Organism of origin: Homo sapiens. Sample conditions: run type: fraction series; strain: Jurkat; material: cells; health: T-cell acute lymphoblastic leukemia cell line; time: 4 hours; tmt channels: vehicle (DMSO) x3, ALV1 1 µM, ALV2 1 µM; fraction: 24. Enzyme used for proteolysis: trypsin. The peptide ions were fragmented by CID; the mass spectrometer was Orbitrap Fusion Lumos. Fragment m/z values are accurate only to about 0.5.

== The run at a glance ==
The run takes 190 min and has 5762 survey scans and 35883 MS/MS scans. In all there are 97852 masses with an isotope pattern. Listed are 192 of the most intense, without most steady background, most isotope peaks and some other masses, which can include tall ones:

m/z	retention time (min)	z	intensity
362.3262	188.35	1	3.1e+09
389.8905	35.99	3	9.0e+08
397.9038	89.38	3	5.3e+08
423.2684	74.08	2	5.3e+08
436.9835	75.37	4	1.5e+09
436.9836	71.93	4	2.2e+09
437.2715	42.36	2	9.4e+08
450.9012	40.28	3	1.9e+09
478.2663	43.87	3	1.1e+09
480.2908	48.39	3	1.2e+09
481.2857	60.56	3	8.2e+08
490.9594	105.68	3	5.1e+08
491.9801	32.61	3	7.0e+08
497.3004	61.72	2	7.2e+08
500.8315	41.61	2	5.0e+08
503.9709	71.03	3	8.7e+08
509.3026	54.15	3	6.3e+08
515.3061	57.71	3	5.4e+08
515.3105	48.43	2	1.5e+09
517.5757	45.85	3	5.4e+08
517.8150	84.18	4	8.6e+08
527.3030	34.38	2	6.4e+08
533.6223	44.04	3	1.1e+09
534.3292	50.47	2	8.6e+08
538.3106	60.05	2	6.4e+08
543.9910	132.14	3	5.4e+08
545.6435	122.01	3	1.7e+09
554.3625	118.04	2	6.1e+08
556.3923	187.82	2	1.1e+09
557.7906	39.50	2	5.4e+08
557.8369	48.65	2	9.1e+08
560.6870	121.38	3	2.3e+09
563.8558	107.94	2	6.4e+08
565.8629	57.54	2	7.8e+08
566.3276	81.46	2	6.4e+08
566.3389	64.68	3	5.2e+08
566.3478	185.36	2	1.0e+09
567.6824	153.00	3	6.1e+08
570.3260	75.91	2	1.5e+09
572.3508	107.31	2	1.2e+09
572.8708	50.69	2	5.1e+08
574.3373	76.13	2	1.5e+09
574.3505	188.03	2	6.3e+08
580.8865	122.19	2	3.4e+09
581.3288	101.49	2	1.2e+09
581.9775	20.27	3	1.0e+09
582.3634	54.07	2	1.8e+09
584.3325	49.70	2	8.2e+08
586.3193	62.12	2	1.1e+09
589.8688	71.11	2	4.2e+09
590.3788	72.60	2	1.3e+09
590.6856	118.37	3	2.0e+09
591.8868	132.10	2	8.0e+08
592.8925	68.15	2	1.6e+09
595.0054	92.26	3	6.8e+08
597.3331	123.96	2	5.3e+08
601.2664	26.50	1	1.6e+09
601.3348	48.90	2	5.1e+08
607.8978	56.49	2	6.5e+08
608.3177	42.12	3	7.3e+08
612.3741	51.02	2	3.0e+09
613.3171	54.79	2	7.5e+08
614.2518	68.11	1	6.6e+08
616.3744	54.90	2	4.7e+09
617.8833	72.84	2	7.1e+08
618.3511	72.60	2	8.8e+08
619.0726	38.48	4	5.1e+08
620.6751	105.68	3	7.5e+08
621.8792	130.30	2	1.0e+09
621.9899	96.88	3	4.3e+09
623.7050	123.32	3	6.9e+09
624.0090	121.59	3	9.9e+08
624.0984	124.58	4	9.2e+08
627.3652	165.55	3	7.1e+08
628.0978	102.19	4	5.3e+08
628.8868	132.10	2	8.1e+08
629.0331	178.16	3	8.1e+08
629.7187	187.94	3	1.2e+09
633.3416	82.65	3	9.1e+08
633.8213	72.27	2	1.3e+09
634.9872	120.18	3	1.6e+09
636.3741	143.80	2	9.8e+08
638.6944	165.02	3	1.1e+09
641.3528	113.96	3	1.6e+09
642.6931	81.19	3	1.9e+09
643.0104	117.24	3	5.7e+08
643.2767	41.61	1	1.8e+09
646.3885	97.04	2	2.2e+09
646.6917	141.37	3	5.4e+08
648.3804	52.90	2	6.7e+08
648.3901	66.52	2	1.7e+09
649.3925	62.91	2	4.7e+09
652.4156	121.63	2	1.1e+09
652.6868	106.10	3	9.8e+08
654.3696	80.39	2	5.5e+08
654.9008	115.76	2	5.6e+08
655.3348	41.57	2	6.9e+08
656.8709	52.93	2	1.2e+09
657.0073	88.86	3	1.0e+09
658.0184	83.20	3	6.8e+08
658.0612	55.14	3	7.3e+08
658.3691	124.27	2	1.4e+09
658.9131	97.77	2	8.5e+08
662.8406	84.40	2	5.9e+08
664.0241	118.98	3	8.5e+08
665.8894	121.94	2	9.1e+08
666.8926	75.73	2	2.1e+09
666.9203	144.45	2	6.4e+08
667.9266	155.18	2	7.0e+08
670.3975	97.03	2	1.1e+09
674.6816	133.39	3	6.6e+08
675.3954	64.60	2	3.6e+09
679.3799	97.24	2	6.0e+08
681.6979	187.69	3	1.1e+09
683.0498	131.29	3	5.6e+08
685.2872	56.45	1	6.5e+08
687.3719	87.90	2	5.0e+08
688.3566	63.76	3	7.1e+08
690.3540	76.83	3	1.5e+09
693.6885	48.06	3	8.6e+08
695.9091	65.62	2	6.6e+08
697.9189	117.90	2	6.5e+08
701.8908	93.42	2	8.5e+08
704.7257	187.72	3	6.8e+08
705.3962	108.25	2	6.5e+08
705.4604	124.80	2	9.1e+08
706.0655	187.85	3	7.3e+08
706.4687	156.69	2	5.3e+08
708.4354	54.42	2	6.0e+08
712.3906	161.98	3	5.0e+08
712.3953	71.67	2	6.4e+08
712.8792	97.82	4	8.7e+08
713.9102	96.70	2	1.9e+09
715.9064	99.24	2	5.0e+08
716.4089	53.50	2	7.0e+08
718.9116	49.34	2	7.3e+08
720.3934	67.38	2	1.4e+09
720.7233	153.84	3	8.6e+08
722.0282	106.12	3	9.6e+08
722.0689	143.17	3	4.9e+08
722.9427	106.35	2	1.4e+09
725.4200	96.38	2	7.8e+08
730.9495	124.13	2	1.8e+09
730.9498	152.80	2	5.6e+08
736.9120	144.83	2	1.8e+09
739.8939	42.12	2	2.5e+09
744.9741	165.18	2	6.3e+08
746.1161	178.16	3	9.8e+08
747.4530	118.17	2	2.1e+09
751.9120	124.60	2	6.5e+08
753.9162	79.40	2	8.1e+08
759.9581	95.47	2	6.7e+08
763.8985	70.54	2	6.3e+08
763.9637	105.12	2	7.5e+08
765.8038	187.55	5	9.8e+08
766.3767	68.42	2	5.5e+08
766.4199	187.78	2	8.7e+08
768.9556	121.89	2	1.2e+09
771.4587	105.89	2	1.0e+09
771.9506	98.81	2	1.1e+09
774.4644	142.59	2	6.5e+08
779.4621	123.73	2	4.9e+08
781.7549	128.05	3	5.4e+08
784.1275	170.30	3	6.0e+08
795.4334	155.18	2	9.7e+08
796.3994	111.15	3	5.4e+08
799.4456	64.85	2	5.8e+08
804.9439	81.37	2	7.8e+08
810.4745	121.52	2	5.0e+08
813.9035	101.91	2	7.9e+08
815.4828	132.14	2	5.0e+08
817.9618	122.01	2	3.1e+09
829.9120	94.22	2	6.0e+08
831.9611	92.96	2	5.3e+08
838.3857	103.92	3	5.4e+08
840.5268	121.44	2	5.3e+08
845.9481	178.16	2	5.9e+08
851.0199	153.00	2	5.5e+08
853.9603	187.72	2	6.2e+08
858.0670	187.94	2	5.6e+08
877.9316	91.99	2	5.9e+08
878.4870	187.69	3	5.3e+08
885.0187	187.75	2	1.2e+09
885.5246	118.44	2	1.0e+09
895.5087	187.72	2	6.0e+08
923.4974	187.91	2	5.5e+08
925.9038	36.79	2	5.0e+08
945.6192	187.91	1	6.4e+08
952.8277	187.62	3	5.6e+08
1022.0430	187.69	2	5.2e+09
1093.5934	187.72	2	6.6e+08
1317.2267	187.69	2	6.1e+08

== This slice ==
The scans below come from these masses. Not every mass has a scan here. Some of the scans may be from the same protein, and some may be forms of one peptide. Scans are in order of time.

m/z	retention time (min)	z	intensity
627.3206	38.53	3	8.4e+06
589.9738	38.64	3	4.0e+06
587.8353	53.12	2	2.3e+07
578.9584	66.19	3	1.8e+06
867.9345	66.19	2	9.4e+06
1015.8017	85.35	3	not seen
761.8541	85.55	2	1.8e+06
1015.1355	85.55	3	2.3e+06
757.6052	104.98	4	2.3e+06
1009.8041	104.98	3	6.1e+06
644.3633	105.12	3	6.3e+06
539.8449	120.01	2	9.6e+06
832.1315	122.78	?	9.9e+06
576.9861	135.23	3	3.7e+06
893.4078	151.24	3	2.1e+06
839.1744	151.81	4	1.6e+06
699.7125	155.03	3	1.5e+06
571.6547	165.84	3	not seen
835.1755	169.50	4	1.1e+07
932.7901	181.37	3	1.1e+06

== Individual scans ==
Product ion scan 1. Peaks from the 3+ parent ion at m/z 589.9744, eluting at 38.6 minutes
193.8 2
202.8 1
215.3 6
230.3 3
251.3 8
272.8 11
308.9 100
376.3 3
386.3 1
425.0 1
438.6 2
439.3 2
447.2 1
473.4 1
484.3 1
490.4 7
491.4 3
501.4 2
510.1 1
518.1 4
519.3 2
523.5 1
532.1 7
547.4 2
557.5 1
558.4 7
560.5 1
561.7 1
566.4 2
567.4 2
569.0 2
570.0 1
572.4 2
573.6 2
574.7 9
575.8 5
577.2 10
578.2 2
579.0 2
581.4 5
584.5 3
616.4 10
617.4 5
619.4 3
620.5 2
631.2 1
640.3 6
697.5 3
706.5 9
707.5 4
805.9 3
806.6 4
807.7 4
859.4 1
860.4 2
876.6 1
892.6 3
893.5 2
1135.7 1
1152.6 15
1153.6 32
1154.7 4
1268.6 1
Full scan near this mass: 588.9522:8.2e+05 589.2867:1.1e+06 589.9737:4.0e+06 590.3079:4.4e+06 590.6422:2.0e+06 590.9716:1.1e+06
Fragment annotation:
- 193.8: b1²⁺
- 251.3: b2²⁺
- 308.9: b3²⁺
- 376.3: y1
- 490.4: y2
- 491.4: y2 isotope
- 532.1: b6²⁺
- 577.2: y7²⁺
- 616.4: b3
- 617.4: b3 isotope
- 619.4: y3
- 706.5: y4
- 707.5: y4 isotope
- 892.6: y5
- 1152.6: y7
Putative peptide: [+229.1629]-RDDPYWSENK[+229.1629]
Match confidence: confident

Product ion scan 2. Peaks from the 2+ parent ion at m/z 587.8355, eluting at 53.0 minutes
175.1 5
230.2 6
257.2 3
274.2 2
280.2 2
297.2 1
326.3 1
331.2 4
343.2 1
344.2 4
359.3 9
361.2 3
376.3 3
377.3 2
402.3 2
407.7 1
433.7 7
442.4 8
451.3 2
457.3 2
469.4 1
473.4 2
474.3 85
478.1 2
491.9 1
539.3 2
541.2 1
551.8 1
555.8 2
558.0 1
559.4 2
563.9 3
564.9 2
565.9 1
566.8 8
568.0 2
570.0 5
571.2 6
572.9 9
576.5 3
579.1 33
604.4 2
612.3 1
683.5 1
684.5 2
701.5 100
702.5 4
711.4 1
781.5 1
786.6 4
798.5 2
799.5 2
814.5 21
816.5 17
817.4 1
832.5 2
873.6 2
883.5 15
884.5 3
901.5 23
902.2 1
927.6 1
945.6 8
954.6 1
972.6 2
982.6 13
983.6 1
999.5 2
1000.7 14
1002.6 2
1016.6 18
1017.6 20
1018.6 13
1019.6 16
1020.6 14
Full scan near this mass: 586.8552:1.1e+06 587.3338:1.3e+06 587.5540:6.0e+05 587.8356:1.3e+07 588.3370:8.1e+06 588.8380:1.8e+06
Fragment annotation:
- 175.1: y1
- 257.2: y2-NH3
- 331.2: a1
- 344.2: y3-NH3
- 359.3: b1
- 361.2: y3
- 474.3: y4 or b2
- 579.1: parent-H2O²⁺
- 701.5: y6
- 702.5: y6 isotope
- 786.6: a5
- 799.5: y7-NH3
- 814.5: b5
- 816.5: y7
- 817.4: y7 isotope
- 883.5: b6-H2O
- 901.5: b6
- 972.6: a7
- 982.6: b7-H2O
- 1000.7: b7
Putative peptide: [+229.1629]-EDINLSVR
Match confidence: confident

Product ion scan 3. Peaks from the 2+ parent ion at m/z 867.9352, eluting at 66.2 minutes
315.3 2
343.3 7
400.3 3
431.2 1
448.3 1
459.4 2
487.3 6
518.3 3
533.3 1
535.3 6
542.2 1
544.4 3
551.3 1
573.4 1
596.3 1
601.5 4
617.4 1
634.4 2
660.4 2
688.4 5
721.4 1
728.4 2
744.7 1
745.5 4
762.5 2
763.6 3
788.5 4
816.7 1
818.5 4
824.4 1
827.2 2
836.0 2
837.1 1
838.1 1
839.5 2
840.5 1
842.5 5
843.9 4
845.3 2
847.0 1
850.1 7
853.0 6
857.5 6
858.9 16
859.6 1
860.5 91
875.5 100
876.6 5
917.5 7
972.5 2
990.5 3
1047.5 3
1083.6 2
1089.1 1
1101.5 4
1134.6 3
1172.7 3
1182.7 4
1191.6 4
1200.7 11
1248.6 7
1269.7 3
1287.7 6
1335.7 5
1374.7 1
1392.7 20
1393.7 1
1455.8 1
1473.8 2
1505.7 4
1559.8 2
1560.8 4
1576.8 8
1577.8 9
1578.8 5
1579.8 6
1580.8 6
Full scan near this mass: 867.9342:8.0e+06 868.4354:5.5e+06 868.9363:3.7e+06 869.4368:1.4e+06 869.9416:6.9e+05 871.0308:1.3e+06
Fragment annotation:
- 315.3: a1
- 343.3: b1
- 400.3: b2
- 448.3: y3
- 459.4: a3
- 487.3: b3
- 518.3: y4-NH3
- 535.3: y4
- 544.4: b4
- 601.5: b5
- 634.4: y5
- 660.4: a6
- 688.4: b6
- 745.5: b7
- 818.5: y7
- 842.5: b8-H2O
- 857.5: y8-H2O
- 858.9: parent-H2O²⁺
- 860.5: b8
- 875.5: y8
- 876.6: y8 isotope
- 917.5: b9
- 972.5: y9-H2O
- 990.5: y9
- 1047.5: y10
- 1101.5: b11
- 1134.6: y11
- 1172.7: a12
- 1182.7: b12-H2O
- 1191.6: y12
- 1200.7: b12
- 1248.6: y13
- 1269.7: b13-H2O
- 1287.7: b13
- 1335.7: y14
- 1392.7: y15
- 1393.7: y15 isotope
- 1473.8: b14
- 1560.8: b15
Putative peptide: [+229.1629]-LGSGGSGDGPSVSWSR
Match confidence: confident

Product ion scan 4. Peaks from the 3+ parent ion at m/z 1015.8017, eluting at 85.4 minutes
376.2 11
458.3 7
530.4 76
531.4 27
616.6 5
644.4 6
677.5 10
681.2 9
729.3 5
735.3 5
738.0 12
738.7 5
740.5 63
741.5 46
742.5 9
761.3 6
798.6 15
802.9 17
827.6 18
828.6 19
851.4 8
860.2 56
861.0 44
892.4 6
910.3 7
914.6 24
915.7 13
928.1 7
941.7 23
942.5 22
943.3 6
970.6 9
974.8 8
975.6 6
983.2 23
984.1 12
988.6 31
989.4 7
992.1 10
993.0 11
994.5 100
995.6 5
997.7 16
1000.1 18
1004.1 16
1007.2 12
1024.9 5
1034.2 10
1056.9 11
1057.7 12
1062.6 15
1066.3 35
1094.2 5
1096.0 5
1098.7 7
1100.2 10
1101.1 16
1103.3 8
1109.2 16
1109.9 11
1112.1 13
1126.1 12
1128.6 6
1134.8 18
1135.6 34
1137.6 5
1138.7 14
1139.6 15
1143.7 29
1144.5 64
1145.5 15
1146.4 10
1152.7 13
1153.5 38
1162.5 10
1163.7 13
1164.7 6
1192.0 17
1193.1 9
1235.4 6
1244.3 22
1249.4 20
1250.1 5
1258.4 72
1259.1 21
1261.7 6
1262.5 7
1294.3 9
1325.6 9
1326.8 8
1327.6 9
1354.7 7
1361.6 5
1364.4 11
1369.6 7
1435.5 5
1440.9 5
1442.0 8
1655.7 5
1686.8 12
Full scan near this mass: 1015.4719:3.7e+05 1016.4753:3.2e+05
Fragment annotation:
- 376.2: y1
- 458.3: b2
- 530.4: y3
- 531.4: y3 isotope
- 740.5: y5
- 761.3: b5
- 802.9: b12²⁺
- 827.6: y6
- 851.4: b13-H2O²⁺
- 860.2: b13²⁺
- 892.4: b6
- 914.6: y7
- 915.7: y7 isotope
- 1056.9: b16-H2O²⁺
- 1066.3: b16²⁺
- 1144.5: b8
- 1145.5: b8 isotope
- 1162.5: y9
- 1258.4: b20²⁺
- 1294.3: y21²⁺
- 1325.6: y10
- 1326.8: y10 isotope
- 1440.9: y11
Putative peptide: [+229.1629]-LDSSEMDHSEN[+0.9840]EDYTM[+15.9949]SSPLPGK[+229.1629] selected as M+1
Match confidence: fairly confident

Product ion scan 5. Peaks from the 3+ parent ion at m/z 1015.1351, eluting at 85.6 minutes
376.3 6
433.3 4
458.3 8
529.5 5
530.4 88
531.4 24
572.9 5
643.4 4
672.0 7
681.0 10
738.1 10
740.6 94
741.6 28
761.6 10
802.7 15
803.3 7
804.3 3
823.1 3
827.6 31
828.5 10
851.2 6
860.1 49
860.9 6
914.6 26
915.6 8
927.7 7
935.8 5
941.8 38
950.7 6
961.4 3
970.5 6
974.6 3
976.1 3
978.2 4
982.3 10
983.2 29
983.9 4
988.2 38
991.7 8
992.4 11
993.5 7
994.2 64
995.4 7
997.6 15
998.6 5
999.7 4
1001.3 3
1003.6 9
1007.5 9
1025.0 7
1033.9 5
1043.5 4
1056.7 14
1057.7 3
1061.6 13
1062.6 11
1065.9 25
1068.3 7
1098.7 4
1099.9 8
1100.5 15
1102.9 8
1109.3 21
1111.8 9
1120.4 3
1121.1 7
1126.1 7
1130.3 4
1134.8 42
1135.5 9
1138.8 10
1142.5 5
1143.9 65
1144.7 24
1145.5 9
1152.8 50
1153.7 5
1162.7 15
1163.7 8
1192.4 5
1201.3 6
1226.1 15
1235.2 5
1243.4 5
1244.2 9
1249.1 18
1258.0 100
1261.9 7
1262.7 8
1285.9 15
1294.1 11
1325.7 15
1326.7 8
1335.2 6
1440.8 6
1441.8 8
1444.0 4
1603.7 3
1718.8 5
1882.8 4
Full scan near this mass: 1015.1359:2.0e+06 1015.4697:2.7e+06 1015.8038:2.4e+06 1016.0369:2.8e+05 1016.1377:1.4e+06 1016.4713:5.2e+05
Fragment annotation:
- 376.3: y1
- 433.3: y2
- 458.3: b2
- 530.4: y3
- 531.4: y3 isotope
- 643.4: y4
- 681.0: b10²⁺
- 738.1: b11²⁺
- 740.6: y5
- 741.6: y5 isotope
- 761.6: b5
- 802.7: b12²⁺
- 827.6: y6
- 828.5: y6 isotope
- 860.1: b13²⁺
- 914.6: y7
- 915.6: y7 isotope
- 941.8: b14²⁺
- 950.7: y15²⁺
- 983.2: b15-H2O²⁺
- 992.4: b15²⁺
- 1007.5: b7
- 1056.7: b16-H2O²⁺
- 1061.6: y8
- 1065.9: b16²⁺
- 1109.3: b17²⁺
- 1152.8: b18²⁺
- 1162.7: y9
- 1163.7: y9 isotope
- 1258.0: b20²⁺
- 1325.7: y10 or b22-H2O²⁺
- 1440.8: y11
- 1603.7: b12
- 1718.8: b13
Putative peptide: [+229.1629]-LDSSEMDHSENEDYTM[+15.9949]SSPLPGK[+229.1629]
Match confidence: confident

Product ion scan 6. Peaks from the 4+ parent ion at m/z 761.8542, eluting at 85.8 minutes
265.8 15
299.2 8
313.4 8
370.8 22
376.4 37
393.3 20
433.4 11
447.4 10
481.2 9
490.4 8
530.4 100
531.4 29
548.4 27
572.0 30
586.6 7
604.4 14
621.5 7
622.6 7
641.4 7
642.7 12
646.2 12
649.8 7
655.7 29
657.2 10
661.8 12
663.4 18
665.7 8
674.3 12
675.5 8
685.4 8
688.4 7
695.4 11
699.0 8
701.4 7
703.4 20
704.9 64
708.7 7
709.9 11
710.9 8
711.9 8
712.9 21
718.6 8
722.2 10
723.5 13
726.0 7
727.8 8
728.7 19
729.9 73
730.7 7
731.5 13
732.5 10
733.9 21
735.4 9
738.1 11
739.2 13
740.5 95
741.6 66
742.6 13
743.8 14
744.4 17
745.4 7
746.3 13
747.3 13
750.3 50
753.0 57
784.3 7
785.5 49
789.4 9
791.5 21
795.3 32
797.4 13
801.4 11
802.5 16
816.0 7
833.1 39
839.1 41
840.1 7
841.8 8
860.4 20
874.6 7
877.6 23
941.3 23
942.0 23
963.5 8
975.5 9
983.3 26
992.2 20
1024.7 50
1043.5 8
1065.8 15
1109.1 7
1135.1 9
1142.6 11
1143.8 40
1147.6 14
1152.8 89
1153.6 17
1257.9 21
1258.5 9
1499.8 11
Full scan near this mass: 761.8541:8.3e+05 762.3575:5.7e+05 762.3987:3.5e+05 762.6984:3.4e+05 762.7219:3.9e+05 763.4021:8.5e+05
Fragment annotation:
- 265.8: y3²⁺
- 370.8: y5²⁺
- 376.4: y1
- 433.4: y2
- 530.4: y3
- 531.4: y3 isotope
- 604.4: a4
- 663.4: y10²⁺
- 723.5: y5-NH3
- 738.1: b11²⁺
- 740.5: y5
- 785.5: y12²⁺
- 802.5: b12²⁺
- 874.6: b6-H2O
- 992.2: b15²⁺
- 1043.5: y8-H2O
- 1065.8: b16²⁺
- 1109.1: b17²⁺
- 1143.8: b18-H2O²⁺
- 1152.8: b18²⁺
- 1257.9: b20²⁺
Putative peptide: [+229.1629]-LDSSEMDHSENEDYTM[+15.9949]SSPLPGK[+229.1629] selected as M+1
Match confidence: leaning
Next best: [+229.1629]-LDSSEMDHSEN[+0.9840]EDYTM[+15.9949]SSPLPGK[+229.1629] (doubtful)

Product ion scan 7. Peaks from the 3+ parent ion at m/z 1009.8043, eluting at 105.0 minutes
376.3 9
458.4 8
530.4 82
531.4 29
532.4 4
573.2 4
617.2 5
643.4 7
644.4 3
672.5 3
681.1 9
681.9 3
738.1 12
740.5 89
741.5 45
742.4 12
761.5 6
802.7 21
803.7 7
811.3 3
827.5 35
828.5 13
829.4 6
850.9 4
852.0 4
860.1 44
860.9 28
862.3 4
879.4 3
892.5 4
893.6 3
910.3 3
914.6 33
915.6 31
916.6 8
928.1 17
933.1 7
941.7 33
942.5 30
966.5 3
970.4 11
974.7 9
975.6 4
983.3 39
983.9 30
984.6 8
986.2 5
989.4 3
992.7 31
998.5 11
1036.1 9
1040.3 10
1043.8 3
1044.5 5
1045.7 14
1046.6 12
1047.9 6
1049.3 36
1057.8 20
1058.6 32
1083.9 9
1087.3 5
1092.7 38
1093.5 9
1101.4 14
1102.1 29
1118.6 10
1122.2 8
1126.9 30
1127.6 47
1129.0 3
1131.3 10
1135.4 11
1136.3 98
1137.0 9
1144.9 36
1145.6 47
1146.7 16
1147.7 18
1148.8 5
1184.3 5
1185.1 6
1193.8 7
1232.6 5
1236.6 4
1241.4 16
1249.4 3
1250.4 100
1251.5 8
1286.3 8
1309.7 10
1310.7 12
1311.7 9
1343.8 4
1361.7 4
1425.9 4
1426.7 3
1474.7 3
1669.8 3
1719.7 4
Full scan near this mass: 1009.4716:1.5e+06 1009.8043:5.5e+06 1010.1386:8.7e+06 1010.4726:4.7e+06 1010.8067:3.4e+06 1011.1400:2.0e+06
Against scan 5, the neutral mass is about 15.99 Da lighter. The peaks in common include that scan's b13²⁺, b14²⁺, y1, y3, y4, y5, y6 and y7. Shifted by that mass, divided by the ion's charge: scan 5's b16²⁺ to 1057.8, b17²⁺ to 1101.4, b18²⁺ to 1144.9, y8 to 1045.7, y9 to 1146.7.
Fragment annotation:
- 376.3: y1
- 458.4: b2
- 530.4: y3
- 531.4: y3 isotope
- 643.4: y4
- 644.4: y4 isotope
- 681.1: b10²⁺
- 738.1: b11²⁺
- 740.5: y5
- 741.5: y5 isotope
- 761.5: b5
- 802.7: b12²⁺
- 827.5: y6
- 828.5: y6 isotope
- 850.9: b13-H2O²⁺
- 860.1: b13²⁺
- 892.5: b6
- 914.6: y7
- 941.7: b14²⁺
- 989.4: b7-H2O
- 1045.7: y8
- 1057.8: b16²⁺
- 1101.4: b17²⁺
- 1144.9: b18²⁺
- 1146.7: y9
- 1309.7: y10
- 1474.7: b11
Putative peptide: [+229.1629]-LDSSEMDHSENEDYTMSSPLPGK[+229.1629]
Match confidence: confident

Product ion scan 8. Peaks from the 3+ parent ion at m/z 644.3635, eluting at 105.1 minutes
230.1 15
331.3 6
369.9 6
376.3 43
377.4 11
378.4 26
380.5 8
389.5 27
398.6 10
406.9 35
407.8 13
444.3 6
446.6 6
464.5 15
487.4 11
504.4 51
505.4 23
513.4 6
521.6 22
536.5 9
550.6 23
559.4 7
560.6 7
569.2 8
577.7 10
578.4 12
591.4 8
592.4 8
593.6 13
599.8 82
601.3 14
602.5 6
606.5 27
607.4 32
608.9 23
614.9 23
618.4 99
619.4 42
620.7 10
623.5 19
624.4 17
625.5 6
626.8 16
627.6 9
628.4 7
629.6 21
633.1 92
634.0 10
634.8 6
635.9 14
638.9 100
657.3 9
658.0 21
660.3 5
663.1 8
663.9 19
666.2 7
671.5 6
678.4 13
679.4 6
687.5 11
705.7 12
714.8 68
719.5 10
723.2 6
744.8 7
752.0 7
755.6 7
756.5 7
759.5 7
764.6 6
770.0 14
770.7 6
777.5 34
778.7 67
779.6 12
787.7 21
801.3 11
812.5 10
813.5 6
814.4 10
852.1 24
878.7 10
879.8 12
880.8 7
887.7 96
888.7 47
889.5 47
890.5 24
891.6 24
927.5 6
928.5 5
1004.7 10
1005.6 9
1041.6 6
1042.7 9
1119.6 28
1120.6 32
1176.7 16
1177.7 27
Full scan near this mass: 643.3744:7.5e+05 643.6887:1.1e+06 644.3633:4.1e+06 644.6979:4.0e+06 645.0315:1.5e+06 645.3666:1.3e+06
Fragment annotation:
- 331.3: b1
- 376.3: y1
- 377.4: y1 isotope
- 378.4: y4²⁺
- 406.9: y5²⁺
- 444.3: b2
- 464.5: y6²⁺
- 487.4: y2-NH3
- 504.4: y2
- 505.4: y2 isotope
- 521.6: y7²⁺
- 560.6: b8²⁺
- 591.4: b3
- 618.4: y3
- 619.4: y3 isotope
- 660.3: b4-H2O
- 678.4: b4
- 679.4: b4 isotope
- 714.8: b11²⁺
- 759.5: b5-H2O
- 777.5: b5
- 778.7: b12²⁺
- 812.5: y5
- 813.5: y5 isotope
- 927.5: y6
- 1004.7: b7
- 1041.6: y7
- 1119.6: b8
- 1176.7: b9
Putative peptide: [+229.1629]-TLFSVINN[+0.9840]GHNQK[+229.1629]
Match confidence: confident

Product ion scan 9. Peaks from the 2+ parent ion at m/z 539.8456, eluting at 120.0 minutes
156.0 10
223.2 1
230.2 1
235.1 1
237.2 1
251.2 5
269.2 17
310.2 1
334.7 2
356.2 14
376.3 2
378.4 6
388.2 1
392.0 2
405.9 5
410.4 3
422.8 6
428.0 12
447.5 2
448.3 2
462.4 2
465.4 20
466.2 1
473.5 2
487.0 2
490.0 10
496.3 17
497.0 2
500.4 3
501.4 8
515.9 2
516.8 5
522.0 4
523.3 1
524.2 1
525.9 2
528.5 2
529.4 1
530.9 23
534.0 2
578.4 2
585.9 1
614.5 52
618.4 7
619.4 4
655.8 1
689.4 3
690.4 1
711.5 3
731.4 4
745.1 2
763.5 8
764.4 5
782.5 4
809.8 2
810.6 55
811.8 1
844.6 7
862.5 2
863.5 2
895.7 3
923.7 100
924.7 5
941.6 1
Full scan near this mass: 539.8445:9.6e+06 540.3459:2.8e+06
Fragment annotation:
- 156.0: y1
- 251.2: y2-H2O
- 269.2: y2
- 465.4: y4
- 466.2: y4 isotope
- 501.4: b3
- 530.9: parent-H2O²⁺
- 578.4: y5
- 614.5: b4
- 711.5: b5
- 782.5: a6
- 810.6: b6
- 811.8: b6 isotope
- 895.7: a7
- 923.7: b7
- 924.7: b7 isotope
Putative peptide: [+229.1629]-SALLPVLH
Match confidence: fairly confident

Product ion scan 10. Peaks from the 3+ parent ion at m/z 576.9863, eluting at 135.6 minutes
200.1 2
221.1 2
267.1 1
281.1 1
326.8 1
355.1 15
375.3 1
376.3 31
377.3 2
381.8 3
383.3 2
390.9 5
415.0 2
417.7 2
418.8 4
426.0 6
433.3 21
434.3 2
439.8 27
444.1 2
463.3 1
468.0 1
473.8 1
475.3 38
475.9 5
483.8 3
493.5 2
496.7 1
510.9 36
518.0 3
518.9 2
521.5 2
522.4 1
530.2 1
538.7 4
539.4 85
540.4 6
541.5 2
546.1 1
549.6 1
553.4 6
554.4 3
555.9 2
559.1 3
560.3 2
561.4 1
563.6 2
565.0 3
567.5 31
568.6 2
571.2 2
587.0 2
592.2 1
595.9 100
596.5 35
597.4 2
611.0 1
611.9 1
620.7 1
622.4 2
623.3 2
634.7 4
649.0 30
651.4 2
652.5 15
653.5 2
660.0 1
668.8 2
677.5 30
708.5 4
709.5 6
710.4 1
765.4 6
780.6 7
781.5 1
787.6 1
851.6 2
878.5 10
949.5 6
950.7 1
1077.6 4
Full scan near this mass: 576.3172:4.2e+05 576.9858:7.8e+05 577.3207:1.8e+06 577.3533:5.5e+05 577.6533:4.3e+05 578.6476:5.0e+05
Fragment annotation:
- 355.1: b4²⁺
- 376.3: y1
- 377.3: y1 isotope
- 390.9: y4²⁺
- 439.8: b6²⁺
- 475.3: b7²⁺
- 510.9: y7²⁺
- 539.4: y2
- 540.4: y2 isotope
- 595.9: b9²⁺
- 652.5: y3
- 653.5: y3 isotope
- 677.5: b10²⁺
- 708.5: b4
- 765.4: b5
- 780.6: y4
- 781.5: y4 isotope
- 851.6: y5
- 878.5: b6
- 949.5: b7
- 950.7: b7 isotope
- 1077.6: b8
Putative peptide: [+229.1629]-EAMM[+15.9949]GLAQLYK[+229.1629]
Match confidence: tentative
Next best: [+229.1629]-EAMM[+15.9949]GLAQIYK[+229.1629] (tentative); [+229.1629]-EAM[+15.9949]MGLAQLYK[+229.1629] (doubtful)

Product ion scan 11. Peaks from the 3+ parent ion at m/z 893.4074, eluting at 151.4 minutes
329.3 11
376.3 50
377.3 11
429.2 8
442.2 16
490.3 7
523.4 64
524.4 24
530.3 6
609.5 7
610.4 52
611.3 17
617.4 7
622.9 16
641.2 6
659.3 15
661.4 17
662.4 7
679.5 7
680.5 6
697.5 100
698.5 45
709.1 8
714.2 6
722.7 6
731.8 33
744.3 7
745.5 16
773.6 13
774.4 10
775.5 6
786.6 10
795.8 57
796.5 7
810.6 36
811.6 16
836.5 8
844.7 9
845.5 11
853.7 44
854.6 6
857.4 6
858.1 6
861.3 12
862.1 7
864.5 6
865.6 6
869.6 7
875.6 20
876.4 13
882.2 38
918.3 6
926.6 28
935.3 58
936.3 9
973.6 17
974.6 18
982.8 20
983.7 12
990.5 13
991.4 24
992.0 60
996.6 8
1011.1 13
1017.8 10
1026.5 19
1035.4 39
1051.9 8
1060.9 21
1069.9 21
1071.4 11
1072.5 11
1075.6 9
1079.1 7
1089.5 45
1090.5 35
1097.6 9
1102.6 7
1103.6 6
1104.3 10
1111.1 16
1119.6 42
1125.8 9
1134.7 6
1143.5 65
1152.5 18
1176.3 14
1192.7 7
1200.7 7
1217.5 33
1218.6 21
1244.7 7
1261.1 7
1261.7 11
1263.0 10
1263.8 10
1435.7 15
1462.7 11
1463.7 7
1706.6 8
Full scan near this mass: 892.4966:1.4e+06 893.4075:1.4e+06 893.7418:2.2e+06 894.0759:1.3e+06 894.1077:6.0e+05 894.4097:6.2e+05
Fragment annotation:
- 376.3: y1
- 377.3: y1 isotope
- 429.2: b4
- 523.4: y2
- 524.4: y2 isotope
- 530.3: b5
- 610.4: y3
- 611.3: y3 isotope
- 641.2: b6-H2O
- 659.3: b6
- 679.5: y4-H2O
- 697.5: y4
- 698.5: y4 isotope
- 731.8: b13²⁺ or y10²⁺
- 786.6: y11-H2O²⁺
- 795.8: y11²⁺
- 810.6: y5
- 811.6: y5 isotope
- 853.7: b15²⁺
- 857.4: b8-H2O
- 935.3: b16²⁺
- 973.6: y6
- 990.5: b9
- 991.4: b17²⁺
- 1035.4: b18²⁺
- 1071.4: b10-H2O
- 1089.5: b10
- 1090.5: b10 isotope
- 1102.6: y7
- 1125.8: y17²⁺
- 1217.5: b11
- 1462.7: b13
- 1463.7: b13 isotope
Putative peptide: NQDATEDTDVQNMNEYLSSFK[+229.1629]
Match confidence: confident

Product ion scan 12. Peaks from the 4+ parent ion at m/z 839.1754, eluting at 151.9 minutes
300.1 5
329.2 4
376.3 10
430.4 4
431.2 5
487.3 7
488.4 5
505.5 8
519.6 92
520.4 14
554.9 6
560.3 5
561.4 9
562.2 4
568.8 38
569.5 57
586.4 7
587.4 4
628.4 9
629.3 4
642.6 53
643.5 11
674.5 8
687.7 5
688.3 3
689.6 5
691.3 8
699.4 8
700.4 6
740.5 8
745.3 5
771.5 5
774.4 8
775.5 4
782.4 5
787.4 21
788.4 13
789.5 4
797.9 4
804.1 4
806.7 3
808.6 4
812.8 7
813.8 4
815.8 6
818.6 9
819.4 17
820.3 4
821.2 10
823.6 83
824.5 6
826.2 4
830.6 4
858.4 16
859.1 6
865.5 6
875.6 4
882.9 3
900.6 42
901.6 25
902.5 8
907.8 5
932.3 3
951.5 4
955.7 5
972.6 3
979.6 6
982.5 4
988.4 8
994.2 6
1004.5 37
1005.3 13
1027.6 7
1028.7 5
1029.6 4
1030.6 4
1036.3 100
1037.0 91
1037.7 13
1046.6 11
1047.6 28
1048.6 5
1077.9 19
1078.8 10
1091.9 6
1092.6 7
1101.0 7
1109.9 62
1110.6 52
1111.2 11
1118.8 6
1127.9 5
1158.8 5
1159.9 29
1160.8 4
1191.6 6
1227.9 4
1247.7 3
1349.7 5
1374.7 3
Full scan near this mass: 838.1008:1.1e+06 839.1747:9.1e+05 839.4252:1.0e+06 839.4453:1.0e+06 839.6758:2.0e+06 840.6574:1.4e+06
Fragment annotation:
- 376.3: y1
- 519.6: b7²⁺
- 561.4: b3
- 562.2: b3 isotope
- 568.8: b8²⁺
- 642.6: b9²⁺
- 674.5: b4
- 774.4: y5
- 775.5: y5 isotope
- 787.4: b5
- 788.4: b5 isotope
- 858.4: y13²⁺
- 900.6: b6
- 901.6: b6 isotope
- 1036.3: y16²⁺
- 1037.7: b7
- 1109.9: y17²⁺
- 1118.8: b8-H2O
Putative peptide: [+229.1629]-DSELLIHVFPC[+57.0215]VPERPGM[+15.9949]PC[+57.0215]PGEDK[+229.1629]
Match confidence: fairly confident

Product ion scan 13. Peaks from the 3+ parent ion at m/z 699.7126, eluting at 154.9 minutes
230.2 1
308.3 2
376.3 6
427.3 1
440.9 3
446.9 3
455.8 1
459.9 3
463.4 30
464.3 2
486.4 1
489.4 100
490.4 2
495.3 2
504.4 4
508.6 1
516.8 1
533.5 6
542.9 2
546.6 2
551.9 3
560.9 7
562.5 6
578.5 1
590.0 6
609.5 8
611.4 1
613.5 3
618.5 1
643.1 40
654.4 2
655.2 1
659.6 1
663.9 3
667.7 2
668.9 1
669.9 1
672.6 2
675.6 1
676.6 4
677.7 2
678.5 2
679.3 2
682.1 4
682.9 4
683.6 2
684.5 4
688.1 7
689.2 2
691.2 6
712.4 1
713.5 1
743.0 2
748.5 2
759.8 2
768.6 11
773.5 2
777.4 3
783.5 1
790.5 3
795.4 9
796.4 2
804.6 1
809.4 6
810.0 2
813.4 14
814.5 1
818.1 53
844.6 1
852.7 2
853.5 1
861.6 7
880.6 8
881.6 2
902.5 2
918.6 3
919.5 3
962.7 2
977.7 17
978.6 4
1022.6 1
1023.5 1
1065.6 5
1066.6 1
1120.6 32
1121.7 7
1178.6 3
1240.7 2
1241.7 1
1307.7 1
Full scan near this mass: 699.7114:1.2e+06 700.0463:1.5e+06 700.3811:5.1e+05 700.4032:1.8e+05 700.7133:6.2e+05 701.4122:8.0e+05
Fragment annotation:
- 376.3: y1
- 463.4: y2
- 464.3: y2 isotope
- 533.5: b7²⁺
- 562.5: y3
- 590.0: b8²⁺
- 654.4: b9²⁺
- 676.6: y4
- 677.7: y4 isotope
- 768.6: b11²⁺
- 790.5: y5
- 813.4: y12²⁺
- 818.1: b12²⁺
- 902.5: y6-NH3
- 918.6: b6
- 1065.6: b7
- 1066.6: b7 isotope
- 1178.6: b8
Putative peptide: [+229.1629]-ELEM[+15.9949]IGFIENNVSK[+229.1629]
Match confidence: confident

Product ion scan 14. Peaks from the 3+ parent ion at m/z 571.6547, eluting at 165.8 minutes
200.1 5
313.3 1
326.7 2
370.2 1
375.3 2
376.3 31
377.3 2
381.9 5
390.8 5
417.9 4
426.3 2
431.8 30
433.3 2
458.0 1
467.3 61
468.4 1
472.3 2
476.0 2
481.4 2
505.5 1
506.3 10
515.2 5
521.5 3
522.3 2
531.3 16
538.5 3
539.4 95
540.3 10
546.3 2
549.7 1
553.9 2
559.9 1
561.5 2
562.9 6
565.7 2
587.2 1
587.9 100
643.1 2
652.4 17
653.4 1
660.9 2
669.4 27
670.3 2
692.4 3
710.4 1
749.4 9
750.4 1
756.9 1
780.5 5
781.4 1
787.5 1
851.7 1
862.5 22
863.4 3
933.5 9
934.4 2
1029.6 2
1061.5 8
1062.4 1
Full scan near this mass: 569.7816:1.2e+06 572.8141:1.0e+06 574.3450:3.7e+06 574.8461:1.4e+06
Fragment annotation:
- 376.3: y1
- 377.3: y1 isotope
- 390.8: y4²⁺
- 426.3: y5²⁺
- 431.8: b6²⁺
- 467.3: b7²⁺
- 531.3: b8²⁺
- 539.4: y2
- 540.3: y2 isotope
- 565.7: parent-H2O³⁺
- 587.9: b9²⁺
- 652.4: y3
- 653.4: y3 isotope
- 669.4: b10²⁺
- 692.4: b4
- 749.4: b5
- 750.4: b5 isotope
- 780.5: y4
- 781.4: y4 isotope
- 862.5: b6
- 863.4: b6 isotope
- 933.5: b7
- 934.4: b7 isotope
- 1061.5: b8
- 1062.4: b8 isotope
Putative peptide: [+229.1629]-EAMMGLAQLYK[+229.1629]
Match confidence: tentative
Next best: [+229.1629]-EAMMGLAQIYK[+229.1629] (tentative)

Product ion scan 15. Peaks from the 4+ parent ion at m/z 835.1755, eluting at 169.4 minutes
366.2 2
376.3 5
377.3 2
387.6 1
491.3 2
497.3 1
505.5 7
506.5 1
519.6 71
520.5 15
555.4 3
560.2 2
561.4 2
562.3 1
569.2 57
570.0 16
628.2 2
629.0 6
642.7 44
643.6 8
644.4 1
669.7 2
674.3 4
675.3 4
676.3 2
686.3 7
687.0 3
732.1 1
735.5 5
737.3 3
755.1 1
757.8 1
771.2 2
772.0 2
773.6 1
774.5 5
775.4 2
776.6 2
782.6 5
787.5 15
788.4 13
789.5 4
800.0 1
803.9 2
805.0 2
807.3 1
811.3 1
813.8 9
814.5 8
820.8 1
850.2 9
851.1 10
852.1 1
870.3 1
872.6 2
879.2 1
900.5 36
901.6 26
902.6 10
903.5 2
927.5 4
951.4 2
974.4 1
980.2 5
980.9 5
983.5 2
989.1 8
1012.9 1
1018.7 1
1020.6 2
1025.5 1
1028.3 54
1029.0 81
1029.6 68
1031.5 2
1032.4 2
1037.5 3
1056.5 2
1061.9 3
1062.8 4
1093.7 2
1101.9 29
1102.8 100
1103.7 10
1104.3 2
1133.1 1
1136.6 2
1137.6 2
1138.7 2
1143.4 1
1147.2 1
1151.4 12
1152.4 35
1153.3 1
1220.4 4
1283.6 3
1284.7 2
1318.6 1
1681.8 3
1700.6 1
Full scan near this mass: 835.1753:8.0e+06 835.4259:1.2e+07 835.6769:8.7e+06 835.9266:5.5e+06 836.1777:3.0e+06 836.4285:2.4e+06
Against scan 12, this peptide measures about 16.00 Da lighter. Shared peaks include scan 12's b5, b6, b7, b7²⁺, b8²⁺, b9²⁺, y1 and y5. Shifted by that mass, divided by the ion's charge: scan 12's y13²⁺ to 850.2, y16²⁺ to 1028.3, y17²⁺ to 1101.9.
Fragment annotation:
- 376.3: y1
- 377.3: y1 isotope
- 519.6: b7²⁺
- 569.2: b8²⁺
- 642.7: b9²⁺
- 674.3: b4
- 774.5: y5
- 775.4: y5 isotope
- 787.5: b5
- 813.8: y19³⁺
- 850.2: y13²⁺
- 851.1: y20³⁺
- 900.5: b6
- 901.6: b6 isotope
- 1028.3: y16²⁺
- 1037.5: b7
- 1101.9: y17²⁺
- 1151.4: y18²⁺
- 1283.6: b9
- 1284.7: b9 isotope
- 1681.8: y13-NH3
Putative peptide: [+229.1629]-DSELLIHVFPC[+57.0215]VPERPGMPC[+57.0215]PGEDK[+229.1629]
Match confidence: confident

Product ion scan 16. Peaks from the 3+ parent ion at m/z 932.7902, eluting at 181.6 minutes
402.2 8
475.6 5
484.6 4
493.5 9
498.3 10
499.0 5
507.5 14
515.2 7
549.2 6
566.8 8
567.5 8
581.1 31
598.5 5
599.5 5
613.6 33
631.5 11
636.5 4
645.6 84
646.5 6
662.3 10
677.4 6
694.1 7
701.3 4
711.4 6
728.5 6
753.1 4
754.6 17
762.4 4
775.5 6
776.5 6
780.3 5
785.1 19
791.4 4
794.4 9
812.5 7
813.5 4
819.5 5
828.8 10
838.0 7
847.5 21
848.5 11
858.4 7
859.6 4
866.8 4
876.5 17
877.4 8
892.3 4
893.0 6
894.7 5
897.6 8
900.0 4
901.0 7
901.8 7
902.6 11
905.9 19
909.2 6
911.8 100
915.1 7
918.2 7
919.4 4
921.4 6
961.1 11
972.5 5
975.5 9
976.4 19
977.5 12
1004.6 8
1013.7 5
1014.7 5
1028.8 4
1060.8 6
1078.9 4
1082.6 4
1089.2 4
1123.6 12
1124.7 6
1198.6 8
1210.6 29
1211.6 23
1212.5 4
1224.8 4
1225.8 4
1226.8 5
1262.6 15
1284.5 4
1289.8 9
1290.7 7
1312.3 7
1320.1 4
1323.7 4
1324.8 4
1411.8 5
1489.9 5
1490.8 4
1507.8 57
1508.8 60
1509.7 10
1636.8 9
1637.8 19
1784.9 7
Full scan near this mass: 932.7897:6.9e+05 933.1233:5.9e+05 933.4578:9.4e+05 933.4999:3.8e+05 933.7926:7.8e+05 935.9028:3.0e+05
Fragment annotation:
- 402.2: b2
- 498.3: b3-NH3 or b7-H2O²⁺
- 507.5: b7²⁺
- 581.1: b8²⁺
- 645.6: b9²⁺
- 662.3: b4 or y11²⁺
- 677.4: y5
- 754.6: y13²⁺
- 775.5: b5
- 785.1: b12-H2O²⁺
- 828.8: b13-H2O²⁺
- 847.5: y7
- 848.5: y7 isotope
- 876.5: b6
- 877.4: b6 isotope
- 961.1: y16²⁺
- 975.5: b15²⁺
- 976.4: y8
- 977.5: y8 isotope
- 1013.7: b7
- 1060.8: b17²⁺
- 1123.6: y9
- 1124.7: y9 isotope
- 1210.6: y10
- 1211.6: y10 isotope
- 1289.8: b9
- 1290.7: b9 isotope
- 1323.7: y11
- 1507.8: y13
- 1508.8: y13 isotope
- 1636.8: y14
Putative peptide: [+229.1629]-GDIM[+15.9949]ITHFEPSISFEGLC[+57.0215]NEVR
Match confidence: confident

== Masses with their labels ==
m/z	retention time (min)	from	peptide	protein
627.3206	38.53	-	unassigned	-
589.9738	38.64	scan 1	[+229.1629]-RDDPYWSENK[+229.1629]	SLTM
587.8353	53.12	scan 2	[+229.1629]-EDINLSVR	TRIP13
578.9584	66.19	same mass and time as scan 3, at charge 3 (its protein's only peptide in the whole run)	[+229.1629]-LGSGGSGDGPSVSWSR	CCDC61 (rests on one peptide)
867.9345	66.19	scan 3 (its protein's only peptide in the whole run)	[+229.1629]-LGSGGSGDGPSVSWSR	CCDC61 (rests on one peptide)
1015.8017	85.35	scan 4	[+229.1629]-LDSSEMDHSEN[+0.9840]EDYTM[+15.9949]SSPLPGK[+229.1629] selected as M+1	PDS5B
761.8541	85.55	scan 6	[+229.1629]-LDSSEMDHSENEDYTM[+15.9949]SSPLPGK[+229.1629] selected as M+1 (uncertain)	PDS5B
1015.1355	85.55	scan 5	[+229.1629]-LDSSEMDHSENEDYTM[+15.9949]SSPLPGK[+229.1629]	PDS5B
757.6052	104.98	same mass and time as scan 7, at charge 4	[+229.1629]-LDSSEMDHSENEDYTMSSPLPGK[+229.1629]	PDS5B
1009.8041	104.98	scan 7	[+229.1629]-LDSSEMDHSENEDYTMSSPLPGK[+229.1629]	PDS5B
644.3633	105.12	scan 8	[+229.1629]-TLFSVINN[+0.9840]GHNQK[+229.1629]	PDS5B
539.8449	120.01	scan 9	[+229.1629]-SALLPVLH	PDS5B (or a close relative)
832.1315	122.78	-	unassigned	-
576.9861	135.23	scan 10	[+229.1629]-EAMM[+15.9949]GLAQLYK[+229.1629] (site uncertain)	PDS5B (or a close relative)
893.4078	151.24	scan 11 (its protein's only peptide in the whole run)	NQDATEDTDVQNMNEYLSSFK[+229.1629]	CHD3 (rests on one peptide)
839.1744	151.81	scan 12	[+229.1629]-DSELLIHVFPC[+57.0215]VPERPGM[+15.9949]PC[+57.0215]PGEDK[+229.1629]	PRKCI
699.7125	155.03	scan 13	[+229.1629]-ELEM[+15.9949]IGFIENNVSK[+229.1629]	TRIP13
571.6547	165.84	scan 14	[+229.1629]-EAMMGLAQLYK[+229.1629] (I or L uncertain)	PDS5B (or a close relative)
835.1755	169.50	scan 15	[+229.1629]-DSELLIHVFPC[+57.0215]VPERPGMPC[+57.0215]PGEDK[+229.1629]	PRKCI
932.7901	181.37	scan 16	[+229.1629]-GDIM[+15.9949]ITHFEPSISFEGLC[+57.0215]NEVR	PRKCI

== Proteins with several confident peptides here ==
- Scans 2 and 13: 2 peptides of Pachytene checkpoint protein 2 homolog (TRIP13, Q15645). These scans cover residues 36-43 and 355-368 of its 432 residues.
- Scans 4, 5, 6, 7, 8, 9, 10 and 14: 4 peptides of Sister chromatid cohesion protein PDS5 homolog B (PDS5B, Q9NTI5). These scans cover residues 160-172, 407-417, 708-715 and 1174-1196 of its 1447 residues. 2 of the peptides could also come from a close relative.
- Scans 12, 15 and 16: 2 peptides of Protein kinase C iota type (PRKCI, P41743). These scans cover residues 34-55 and 98-122 of its 596 residues.